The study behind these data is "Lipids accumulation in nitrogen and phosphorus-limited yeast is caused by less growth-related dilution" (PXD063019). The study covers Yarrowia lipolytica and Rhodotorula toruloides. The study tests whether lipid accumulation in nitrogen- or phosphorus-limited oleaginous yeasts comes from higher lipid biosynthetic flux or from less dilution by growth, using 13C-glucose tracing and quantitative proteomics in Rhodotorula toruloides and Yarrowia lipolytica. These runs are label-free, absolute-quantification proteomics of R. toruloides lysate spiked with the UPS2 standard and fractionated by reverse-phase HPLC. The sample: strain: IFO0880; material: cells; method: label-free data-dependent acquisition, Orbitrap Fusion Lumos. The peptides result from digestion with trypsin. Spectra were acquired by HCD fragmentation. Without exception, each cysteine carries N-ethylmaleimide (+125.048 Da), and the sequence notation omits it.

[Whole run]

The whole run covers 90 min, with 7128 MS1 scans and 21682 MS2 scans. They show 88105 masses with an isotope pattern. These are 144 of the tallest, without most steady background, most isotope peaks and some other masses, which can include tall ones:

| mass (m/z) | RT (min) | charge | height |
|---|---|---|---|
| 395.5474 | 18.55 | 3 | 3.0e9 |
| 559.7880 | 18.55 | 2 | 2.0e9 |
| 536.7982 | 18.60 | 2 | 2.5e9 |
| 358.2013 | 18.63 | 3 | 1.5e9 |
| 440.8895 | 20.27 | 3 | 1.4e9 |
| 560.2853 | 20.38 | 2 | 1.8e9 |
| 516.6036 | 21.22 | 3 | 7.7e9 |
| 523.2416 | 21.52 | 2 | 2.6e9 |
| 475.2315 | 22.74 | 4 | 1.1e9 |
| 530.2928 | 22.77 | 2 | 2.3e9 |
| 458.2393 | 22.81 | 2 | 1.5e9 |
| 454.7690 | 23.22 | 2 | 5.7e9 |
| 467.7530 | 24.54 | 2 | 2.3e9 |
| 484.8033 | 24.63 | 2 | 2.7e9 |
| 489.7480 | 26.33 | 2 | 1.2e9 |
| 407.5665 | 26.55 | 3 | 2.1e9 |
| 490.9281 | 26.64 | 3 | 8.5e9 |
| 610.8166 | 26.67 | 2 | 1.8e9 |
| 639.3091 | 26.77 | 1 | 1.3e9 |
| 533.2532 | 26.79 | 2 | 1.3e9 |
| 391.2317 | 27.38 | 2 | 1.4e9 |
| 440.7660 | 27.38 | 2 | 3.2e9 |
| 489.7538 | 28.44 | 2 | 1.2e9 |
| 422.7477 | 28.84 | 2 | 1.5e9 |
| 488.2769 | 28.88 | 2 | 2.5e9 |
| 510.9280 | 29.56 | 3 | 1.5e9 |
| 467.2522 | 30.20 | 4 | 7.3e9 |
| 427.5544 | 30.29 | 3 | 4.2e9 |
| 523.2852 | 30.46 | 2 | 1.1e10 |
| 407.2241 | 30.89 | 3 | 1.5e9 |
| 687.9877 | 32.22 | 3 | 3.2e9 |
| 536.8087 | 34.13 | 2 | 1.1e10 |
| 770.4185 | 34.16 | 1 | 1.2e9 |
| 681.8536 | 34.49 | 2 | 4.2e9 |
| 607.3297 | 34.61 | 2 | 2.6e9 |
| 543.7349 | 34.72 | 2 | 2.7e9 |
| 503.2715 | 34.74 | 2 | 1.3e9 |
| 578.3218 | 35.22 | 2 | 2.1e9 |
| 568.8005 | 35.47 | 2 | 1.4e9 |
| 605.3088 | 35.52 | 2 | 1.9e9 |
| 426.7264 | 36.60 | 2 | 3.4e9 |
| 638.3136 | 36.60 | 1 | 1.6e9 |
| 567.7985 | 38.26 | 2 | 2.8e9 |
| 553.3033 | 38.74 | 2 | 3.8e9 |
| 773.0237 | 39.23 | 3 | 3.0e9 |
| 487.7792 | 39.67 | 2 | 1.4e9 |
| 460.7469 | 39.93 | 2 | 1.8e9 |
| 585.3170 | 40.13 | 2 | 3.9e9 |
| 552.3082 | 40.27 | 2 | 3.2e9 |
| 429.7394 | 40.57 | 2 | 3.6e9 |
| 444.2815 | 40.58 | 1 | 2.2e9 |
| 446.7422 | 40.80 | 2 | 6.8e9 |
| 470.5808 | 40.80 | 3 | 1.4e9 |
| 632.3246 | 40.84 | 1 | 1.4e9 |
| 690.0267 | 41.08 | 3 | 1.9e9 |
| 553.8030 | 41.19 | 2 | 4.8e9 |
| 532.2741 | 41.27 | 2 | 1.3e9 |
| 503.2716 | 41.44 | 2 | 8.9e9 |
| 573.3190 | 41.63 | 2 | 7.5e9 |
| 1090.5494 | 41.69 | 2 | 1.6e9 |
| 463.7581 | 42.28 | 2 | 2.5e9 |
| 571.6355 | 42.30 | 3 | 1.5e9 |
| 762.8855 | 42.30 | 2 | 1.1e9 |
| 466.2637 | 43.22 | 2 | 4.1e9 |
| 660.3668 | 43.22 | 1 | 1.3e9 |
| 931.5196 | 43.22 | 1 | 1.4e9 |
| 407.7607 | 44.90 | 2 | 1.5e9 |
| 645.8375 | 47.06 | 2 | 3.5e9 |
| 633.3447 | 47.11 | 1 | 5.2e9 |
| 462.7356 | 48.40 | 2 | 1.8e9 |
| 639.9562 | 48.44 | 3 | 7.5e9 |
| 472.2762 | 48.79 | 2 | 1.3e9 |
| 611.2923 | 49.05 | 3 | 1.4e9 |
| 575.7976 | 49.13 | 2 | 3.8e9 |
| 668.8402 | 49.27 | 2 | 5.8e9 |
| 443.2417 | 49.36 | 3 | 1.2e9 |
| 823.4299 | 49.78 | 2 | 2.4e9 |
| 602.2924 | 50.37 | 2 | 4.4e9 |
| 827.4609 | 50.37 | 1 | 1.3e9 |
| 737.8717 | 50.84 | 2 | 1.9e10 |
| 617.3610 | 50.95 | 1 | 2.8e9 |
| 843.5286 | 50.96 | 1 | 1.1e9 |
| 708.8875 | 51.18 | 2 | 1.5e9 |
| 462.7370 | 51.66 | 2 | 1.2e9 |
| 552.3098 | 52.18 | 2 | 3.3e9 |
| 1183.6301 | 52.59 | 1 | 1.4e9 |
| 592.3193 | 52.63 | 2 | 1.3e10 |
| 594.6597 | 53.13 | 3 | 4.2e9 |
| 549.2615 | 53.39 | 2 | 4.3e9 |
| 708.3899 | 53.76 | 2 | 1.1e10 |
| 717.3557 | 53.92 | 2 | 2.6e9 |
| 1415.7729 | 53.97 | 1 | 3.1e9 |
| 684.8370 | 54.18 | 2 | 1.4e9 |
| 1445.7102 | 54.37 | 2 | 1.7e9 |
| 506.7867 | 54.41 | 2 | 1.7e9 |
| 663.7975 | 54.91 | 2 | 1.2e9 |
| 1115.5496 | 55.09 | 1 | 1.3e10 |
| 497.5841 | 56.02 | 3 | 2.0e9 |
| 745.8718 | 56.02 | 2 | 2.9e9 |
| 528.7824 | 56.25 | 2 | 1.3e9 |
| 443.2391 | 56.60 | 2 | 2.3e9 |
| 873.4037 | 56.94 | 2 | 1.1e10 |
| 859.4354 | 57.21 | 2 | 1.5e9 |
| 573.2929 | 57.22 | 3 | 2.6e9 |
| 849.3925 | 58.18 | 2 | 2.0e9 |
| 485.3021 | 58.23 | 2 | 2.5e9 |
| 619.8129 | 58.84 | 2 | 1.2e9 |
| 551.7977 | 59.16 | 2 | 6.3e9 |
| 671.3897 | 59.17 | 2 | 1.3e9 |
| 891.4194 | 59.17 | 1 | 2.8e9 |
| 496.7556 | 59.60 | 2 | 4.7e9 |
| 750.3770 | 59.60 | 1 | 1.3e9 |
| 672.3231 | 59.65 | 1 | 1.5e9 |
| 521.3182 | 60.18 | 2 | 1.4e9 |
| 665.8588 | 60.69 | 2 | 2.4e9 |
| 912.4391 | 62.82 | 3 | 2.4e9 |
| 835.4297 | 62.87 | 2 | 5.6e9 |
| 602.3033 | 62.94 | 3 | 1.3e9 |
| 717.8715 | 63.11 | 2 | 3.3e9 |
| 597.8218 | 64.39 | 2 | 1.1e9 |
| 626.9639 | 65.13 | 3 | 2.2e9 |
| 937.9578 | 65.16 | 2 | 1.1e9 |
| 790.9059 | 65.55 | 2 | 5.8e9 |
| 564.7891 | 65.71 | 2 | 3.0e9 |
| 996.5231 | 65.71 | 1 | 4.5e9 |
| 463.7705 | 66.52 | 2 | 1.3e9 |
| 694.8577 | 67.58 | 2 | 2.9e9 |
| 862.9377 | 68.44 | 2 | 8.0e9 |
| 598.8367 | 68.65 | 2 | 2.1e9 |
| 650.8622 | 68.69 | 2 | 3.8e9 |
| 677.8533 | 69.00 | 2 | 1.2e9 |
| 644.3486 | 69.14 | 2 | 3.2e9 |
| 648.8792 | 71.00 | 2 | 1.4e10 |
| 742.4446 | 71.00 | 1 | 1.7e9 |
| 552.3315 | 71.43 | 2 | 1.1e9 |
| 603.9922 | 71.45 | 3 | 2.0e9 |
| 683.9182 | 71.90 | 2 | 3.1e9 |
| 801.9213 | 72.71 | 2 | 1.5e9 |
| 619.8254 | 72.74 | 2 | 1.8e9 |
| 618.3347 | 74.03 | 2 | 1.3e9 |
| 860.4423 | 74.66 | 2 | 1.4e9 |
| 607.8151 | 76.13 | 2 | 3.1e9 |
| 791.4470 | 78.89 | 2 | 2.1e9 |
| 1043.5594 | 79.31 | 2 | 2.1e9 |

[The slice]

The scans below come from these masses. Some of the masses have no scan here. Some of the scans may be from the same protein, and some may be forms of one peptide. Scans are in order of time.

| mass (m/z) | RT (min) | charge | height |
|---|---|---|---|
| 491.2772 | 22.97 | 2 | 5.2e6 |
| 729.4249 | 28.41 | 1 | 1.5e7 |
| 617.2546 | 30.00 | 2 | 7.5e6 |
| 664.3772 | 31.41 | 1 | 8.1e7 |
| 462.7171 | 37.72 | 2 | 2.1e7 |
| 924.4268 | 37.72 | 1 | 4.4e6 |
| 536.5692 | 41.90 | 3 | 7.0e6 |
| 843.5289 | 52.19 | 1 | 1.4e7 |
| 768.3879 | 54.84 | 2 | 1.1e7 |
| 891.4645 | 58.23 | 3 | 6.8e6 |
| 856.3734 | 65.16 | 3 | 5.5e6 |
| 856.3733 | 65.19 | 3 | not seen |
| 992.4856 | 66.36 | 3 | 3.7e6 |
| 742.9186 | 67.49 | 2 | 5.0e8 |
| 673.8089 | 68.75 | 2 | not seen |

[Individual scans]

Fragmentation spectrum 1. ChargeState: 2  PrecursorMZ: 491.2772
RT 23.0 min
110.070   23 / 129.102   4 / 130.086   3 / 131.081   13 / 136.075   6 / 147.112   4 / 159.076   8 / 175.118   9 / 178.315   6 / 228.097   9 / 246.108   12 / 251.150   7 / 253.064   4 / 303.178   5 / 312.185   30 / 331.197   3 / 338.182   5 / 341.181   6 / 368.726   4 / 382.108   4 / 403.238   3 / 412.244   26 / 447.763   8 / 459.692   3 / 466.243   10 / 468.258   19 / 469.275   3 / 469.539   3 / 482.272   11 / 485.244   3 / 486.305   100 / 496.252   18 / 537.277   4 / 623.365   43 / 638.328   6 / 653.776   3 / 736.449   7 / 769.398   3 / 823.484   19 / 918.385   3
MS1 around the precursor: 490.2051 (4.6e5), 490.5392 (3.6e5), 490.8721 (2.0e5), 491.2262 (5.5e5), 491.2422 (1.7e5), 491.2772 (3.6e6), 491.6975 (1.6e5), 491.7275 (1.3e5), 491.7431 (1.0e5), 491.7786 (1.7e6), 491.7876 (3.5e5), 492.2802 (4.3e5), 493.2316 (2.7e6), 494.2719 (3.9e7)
What it could be:
- SASLHPITR (secure)
Labelled peaks:
mz,ion
110.07,immonium H
131.08,a2+
159.08,b2+
175.12,y1+
228.10,b3-H2O+
246.11,b3+
251.15,internal LH
303.18,y5-H2O++
312.19,y5++
338.18,internal SLH
341.18,b4-H2O+
368.73,y6++
403.24,y7-H2O++
412.24,y7++
447.76,y8++
468.26,a5+
469.28,y4-NH3+
482.27,precursor-H2O++
486.31,y4+
496.25,b5+
623.37,y5+
736.45,y6+
823.48,y7+

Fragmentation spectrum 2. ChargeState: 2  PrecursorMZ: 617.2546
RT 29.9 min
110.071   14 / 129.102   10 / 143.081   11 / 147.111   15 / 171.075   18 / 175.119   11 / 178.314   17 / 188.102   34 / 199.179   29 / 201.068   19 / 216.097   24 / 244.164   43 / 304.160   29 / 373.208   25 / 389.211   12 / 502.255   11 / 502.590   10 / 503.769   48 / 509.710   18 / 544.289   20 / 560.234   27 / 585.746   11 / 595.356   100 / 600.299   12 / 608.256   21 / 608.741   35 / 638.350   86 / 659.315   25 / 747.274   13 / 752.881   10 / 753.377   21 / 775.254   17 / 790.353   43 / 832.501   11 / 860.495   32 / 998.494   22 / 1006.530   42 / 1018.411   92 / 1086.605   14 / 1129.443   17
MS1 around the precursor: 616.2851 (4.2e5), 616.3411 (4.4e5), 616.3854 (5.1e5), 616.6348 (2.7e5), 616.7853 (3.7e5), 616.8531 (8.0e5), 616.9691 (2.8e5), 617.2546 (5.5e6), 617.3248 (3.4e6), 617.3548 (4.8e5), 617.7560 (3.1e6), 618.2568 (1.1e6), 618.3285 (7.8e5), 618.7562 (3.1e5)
What it could be:
- NTCMDYHPK (secure)
Labelled peaks:
mz,ion
110.07,immonium H
129.10,y1-H2O+
147.11,y1+
188.10,a2+
216.10,b2+
244.16,y2+
509.71,y7++
544.29,y4+
560.23,y8++
608.26,precursor-H2O++
608.74,precursor-NH3++
659.32,y5+
790.35,y6+
1018.41,y7+

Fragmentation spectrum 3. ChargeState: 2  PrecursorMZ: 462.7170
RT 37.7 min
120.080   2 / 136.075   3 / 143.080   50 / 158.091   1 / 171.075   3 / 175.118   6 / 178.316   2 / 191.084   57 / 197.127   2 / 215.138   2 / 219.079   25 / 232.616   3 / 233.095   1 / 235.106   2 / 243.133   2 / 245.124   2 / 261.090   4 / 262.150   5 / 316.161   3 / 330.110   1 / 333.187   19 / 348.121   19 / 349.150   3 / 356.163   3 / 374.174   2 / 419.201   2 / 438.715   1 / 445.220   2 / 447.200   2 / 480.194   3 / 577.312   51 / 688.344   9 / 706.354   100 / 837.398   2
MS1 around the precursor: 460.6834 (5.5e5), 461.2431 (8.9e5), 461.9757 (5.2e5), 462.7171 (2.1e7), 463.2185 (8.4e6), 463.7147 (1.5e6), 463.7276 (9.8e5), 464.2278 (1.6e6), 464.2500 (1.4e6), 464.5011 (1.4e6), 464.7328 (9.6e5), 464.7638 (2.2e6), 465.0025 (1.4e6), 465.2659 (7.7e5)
What it could be:
- SMELMASR (secure)
Labelled peaks:
mz,ion
158.09,y1-NH3+
175.12,y1+
191.08,a2+
215.14,internal EL-CO
219.08,b2+
232.62,y4++
233.10,internal ME-CO
243.13,internal EL
245.12,y2-NH3+
261.09,internal ME
262.15,y2+
316.16,y3-NH3+
330.11,b3-H2O+
333.19,y3+
348.12,b3+
356.16,internal MEL-H2O
374.17,internal MEL
419.20,y7++
447.20,y4-NH3+
577.31,y5+
688.34,y6-H2O+
706.35,y6+
837.40,y7+

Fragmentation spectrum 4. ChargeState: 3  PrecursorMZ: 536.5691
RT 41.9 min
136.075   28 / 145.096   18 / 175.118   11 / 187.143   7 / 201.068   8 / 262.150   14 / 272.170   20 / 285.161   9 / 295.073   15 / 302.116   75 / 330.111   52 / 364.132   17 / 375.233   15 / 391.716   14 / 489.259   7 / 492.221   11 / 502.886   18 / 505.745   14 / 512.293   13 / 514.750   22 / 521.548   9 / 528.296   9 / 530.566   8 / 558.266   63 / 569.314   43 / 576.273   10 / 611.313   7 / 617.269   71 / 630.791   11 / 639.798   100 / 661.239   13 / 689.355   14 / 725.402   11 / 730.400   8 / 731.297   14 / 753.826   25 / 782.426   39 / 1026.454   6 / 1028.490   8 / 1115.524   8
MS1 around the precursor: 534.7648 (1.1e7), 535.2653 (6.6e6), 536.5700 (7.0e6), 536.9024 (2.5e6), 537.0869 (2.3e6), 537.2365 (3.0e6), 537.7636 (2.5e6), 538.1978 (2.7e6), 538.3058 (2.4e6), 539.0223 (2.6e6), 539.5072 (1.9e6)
What it could be: no confident match

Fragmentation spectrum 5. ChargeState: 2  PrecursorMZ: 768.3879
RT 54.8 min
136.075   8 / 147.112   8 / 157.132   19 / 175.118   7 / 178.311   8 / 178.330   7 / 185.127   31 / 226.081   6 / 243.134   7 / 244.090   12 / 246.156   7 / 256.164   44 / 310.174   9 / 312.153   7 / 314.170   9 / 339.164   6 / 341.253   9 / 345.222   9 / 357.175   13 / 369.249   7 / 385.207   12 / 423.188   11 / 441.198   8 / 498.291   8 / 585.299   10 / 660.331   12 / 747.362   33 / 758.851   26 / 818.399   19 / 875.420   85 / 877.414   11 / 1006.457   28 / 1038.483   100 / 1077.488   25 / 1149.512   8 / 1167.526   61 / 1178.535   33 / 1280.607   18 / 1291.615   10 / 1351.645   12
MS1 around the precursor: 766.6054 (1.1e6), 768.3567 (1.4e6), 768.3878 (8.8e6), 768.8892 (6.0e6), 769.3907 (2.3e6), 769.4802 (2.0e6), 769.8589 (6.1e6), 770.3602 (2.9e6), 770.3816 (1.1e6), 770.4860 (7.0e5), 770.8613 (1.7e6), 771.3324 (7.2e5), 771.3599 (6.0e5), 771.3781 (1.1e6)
What it could be:
- ALALEYGASAEDVAR (secure)
Labelled peaks:
mz,ion
136.08,immonium Y
157.13,a2+
175.12,y1+
185.13,b2+
243.13,internal LE
246.16,y2+
256.16,b3+
314.17,internal ALE
341.25,a4+
345.22,y3+
369.25,b4+
498.29,b5+
660.33,y6+
747.36,y7+
818.40,y8+
875.42,y9+
1038.48,y10+
1149.51,y11-H2O+
1167.53,y11+
1280.61,y12+
1351.65,y13+

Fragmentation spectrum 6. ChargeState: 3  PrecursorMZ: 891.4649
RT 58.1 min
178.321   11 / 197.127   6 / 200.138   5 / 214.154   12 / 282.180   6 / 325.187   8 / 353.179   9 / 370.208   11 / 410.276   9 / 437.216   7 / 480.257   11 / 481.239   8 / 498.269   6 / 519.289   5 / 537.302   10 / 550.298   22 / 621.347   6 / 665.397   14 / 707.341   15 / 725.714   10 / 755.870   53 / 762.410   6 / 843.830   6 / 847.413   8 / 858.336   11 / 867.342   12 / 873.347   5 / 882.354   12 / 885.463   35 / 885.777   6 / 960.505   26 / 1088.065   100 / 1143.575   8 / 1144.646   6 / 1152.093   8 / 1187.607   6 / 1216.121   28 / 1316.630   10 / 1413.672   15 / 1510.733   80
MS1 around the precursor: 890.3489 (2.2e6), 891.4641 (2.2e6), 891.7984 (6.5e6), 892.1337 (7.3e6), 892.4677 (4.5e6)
What it could be:
- QLGAQPSAPLAKPPPSSNGICTGSLR (probable)
Labelled peaks:
mz,ion
200.14,internal AK
214.15,a2+
282.18,internal APL
353.18,b4-NH3+
370.21,b4+
410.28,internal PLAK
480.26,b5-H2O+
481.24,b5-NH3+
498.27,b5+
537.30,internal PSAPLA
621.35,b13-H2O++
707.34,y13++
755.87,y14++
762.41,b16-NH3++
885.46,precursor-H2O+++
960.51,y18++
1088.07,y21++
1143.58,y22-NH3++
1144.65,b12-H2O+
1152.09,y22++
1187.61,y23++
1216.12,y24++
1316.63,y12+
1413.67,y13+
1510.73,y14+

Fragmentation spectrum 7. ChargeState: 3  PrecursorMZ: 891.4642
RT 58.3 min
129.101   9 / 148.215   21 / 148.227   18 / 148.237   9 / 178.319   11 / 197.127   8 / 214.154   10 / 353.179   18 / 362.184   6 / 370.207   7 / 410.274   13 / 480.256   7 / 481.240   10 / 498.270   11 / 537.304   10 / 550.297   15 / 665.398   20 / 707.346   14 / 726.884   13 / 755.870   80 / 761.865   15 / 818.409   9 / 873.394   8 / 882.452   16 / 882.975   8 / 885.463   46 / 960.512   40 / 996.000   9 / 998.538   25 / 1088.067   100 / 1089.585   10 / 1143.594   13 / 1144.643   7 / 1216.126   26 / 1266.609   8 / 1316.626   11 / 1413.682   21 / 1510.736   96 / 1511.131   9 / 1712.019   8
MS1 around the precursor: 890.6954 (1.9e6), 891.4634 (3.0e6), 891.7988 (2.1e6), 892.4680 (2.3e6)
The same precursor as scan 6 and at about the same time. The peaks in common include scan 6's y12+, y13+, y13++, y14+, y14++, y18++, y21++ and y24++.
What it could be:
- QLGAQPSAPLAKPPPSSNGICTGSLR (probable)
Labelled peaks:
mz,ion
214.15,a2+
353.18,b4-NH3+
370.21,b4+
410.27,internal PLAK
480.26,b5-H2O+
481.24,b5-NH3+
498.27,b5+
537.30,internal PSAPLA
707.35,y13++
755.87,y14++
885.46,precursor-H2O+++
960.51,y18++
1088.07,y21++
1143.59,y22-NH3++
1144.64,b12-H2O+
1216.13,y24++
1316.63,y12+
1413.68,y13+
1510.74,y14+

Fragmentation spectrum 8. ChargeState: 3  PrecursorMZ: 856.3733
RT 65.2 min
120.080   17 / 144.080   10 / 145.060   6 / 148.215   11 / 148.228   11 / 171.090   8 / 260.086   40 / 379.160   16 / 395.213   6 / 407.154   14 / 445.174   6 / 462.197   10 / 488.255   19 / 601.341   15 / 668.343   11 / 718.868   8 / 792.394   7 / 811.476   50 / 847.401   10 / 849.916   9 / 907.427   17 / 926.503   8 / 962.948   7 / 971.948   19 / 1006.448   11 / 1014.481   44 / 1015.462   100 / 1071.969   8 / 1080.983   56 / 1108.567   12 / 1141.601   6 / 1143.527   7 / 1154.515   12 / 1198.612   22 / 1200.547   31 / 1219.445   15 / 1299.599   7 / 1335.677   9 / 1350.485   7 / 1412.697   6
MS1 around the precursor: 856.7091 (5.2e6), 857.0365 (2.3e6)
What it could be:
- SGDFMSEDDFTHGSQDPILGAGGAR (secure)
Labelled peaks:
mz,ion
120.08,immonium F
145.06,b2+
260.09,b3+
379.16,a4+
407.15,b4+
488.26,y6+
601.34,y7+
668.34,y14++
718.87,y15++
792.39,y16++
811.48,y9+
849.92,y17++
907.43,y18++
926.50,y10+
962.95,y19-H2O++
971.95,y19++
1006.45,y20-H2O++
1015.46,y20++
1071.97,y21-H2O++
1080.98,y21++
1141.60,y12+
1154.52,y22++
1198.61,y13+
1335.68,y14+

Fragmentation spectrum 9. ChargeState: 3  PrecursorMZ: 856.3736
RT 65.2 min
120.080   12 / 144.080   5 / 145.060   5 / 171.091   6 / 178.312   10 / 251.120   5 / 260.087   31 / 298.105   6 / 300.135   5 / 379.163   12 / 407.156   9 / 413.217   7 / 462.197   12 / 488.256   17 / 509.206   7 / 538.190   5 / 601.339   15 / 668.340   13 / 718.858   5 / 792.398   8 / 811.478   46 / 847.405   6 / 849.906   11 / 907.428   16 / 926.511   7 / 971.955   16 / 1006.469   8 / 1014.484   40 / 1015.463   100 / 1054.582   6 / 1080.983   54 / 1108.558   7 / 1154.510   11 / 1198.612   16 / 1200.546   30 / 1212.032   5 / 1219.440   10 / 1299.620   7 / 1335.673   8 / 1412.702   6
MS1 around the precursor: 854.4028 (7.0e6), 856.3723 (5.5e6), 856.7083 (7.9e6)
Same precursor as scan 8 and at about the same time. Recurring here: that scan's y15++, y16++, y17++, y18++, y19++, y20++, y21++ and y22++.
What it could be:
- SGDFMSEDDFTHGSQDPILGAGGAR (secure)
Labelled peaks:
mz,ion
120.08,immonium F
145.06,b2+
260.09,b3+
379.16,a4+
407.16,b4+
488.26,y6+
538.19,b5+
601.34,y7+
668.34,y14++
718.86,y15++
792.40,y16++
811.48,y9+
849.91,y17++
907.43,y18++
926.51,y10+
971.96,y19++
1006.47,y20-H2O++
1015.46,y20++
1080.98,y21++
1154.51,y22++
1198.61,y13+
1212.03,y23++
1335.67,y14+

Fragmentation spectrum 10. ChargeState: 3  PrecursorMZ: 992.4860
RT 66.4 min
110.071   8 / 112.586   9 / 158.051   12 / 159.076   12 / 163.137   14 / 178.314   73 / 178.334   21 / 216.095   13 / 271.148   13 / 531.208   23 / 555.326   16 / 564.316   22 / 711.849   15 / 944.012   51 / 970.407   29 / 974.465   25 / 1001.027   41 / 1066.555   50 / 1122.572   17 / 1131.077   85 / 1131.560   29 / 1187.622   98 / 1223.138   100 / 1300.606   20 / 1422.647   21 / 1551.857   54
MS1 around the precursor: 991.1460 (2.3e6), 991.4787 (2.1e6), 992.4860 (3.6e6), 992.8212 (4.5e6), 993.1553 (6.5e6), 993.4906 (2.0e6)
What it could be:
- DATNEALEMNPTHPTSLANSAALALHTGK (probable)
Labelled peaks:
mz,ion
110.07,immonium H
159.08,a2+
531.21,b5+
555.33,y5+
944.01,y19++
1001.03,y20++
1066.56,y21++
1122.57,y22-NH3++
1131.08,y22++
1187.62,y23++
1223.14,y24++
1551.86,y16+

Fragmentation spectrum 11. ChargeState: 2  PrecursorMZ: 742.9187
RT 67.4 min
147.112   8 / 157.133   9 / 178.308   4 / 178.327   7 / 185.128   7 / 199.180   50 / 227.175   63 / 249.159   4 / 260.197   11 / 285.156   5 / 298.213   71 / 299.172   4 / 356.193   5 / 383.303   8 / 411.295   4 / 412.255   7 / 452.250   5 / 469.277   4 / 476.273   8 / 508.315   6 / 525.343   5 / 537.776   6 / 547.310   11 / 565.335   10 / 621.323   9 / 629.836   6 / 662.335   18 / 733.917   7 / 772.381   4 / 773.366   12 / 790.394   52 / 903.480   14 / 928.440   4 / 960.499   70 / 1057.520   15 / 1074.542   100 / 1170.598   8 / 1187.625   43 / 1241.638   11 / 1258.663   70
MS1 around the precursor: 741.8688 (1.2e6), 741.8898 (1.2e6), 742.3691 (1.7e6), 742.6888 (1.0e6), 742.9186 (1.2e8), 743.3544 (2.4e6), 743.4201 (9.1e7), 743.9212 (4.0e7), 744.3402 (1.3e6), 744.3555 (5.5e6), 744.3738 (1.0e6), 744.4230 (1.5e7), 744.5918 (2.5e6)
What it could be:
- LLALNGIQDASEIK (secure)
Labelled peaks:
mz,ion
147.11,y1+
157.13,internal LA-CO
185.13,internal LA
199.18,a2+
227.18,b2+
260.20,y2+
285.16,internal LNG
298.21,b3+
299.17,internal ALN
356.19,internal ALNG
383.30,a4+
411.30,b4+
412.26,internal LALN
476.27,y4+
508.32,b5-NH3+
525.34,b5+
537.78,y10++
547.31,y5+
565.34,b6-NH3+
621.32,y12-NH3++
629.84,y12++
662.34,y6+
733.92,precursor-H2O++
772.38,y7-H2O+
773.37,y7-NH3+
790.39,y7+
903.48,y8+
960.50,y9+
1057.52,y10-NH3+
1074.54,y10+
1170.60,y11-NH3+
1187.63,y11+
1241.64,y12-NH3+
1258.66,y12+

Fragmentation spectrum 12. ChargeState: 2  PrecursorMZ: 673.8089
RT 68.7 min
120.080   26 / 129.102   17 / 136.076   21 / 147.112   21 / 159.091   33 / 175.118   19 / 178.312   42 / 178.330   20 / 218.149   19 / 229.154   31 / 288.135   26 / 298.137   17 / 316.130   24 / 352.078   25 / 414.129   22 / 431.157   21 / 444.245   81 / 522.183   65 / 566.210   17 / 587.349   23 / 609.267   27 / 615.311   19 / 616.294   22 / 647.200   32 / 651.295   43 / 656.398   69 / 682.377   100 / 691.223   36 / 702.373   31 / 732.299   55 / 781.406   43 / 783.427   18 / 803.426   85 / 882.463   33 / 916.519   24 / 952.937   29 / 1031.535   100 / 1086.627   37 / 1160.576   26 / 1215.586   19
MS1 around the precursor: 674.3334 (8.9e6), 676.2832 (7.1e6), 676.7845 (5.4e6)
What it could be: unknown
A peptide near this m/z would explain some peaks: WEDITDAVELR [z=2] - y1+ 175.12, b2+ 316.13, b3+ 431.16, y5+ 587.35, y7+ 803.43, y9+ 1031.54, y10+ 1160.58

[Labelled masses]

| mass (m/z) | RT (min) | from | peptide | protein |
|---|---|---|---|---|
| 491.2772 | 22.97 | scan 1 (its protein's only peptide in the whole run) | SASLHPITR | Serine-threonine kinase receptor-associated protein (A0A0K3CGQ7) (rests on one peptide) |
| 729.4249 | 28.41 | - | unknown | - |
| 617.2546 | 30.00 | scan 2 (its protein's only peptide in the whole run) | NTCMDYHPK | Cyclin-like protein (A0A0K3CB46) (rests on one peptide) |
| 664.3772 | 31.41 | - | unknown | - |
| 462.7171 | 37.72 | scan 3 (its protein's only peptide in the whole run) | SMELMASR | Small nuclear ribonucleoprotein G (A0A511K889) (rests on one peptide) |
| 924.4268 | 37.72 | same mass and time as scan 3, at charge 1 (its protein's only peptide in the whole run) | SMELMASR | Small nuclear ribonucleoprotein G (A0A511K889) (rests on one peptide) |
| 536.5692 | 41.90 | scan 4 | unknown | - |
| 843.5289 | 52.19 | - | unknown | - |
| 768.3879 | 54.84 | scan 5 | ALALEYGASAEDVAR | Dihydrolipoyl dehydrogenase (A0A2T0A1Q7) |
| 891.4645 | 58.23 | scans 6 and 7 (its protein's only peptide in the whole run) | QLGAQPSAPLAKPPPSSNGICTGSLR | Serine/arginine repetitive matrix protein 2 (A0A0K3CBE2) (rests on one peptide) |
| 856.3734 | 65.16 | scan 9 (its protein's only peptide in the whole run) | SGDFMSEDDFTHGSQDPILGAGGAR | RHTO0S20e00562g1_1 (A0A061BNU2) (rests on one peptide) |
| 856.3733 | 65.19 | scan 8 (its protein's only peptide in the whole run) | SGDFMSEDDFTHGSQDPILGAGGAR | RHTO0S20e00562g1_1 (A0A061BNU2) (rests on one peptide) |
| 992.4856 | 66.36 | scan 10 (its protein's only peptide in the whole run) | DATNEALEMNPTHPTSLANSAALALHTGK | BY PROTMAP: gi|342321061|gb|EGU12999.1| Proteophosphoglycan ppg4 [Rhodotorula glutinis ATCC 204091] (A0A0K3CBP0) (rests on one peptide) |
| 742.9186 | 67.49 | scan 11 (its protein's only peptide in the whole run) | LLALNGIQDASEIK | Pyruvate dehydrogenase X component (A0A511KQN4) (rests on one peptide) |
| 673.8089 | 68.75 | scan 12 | unknown | - |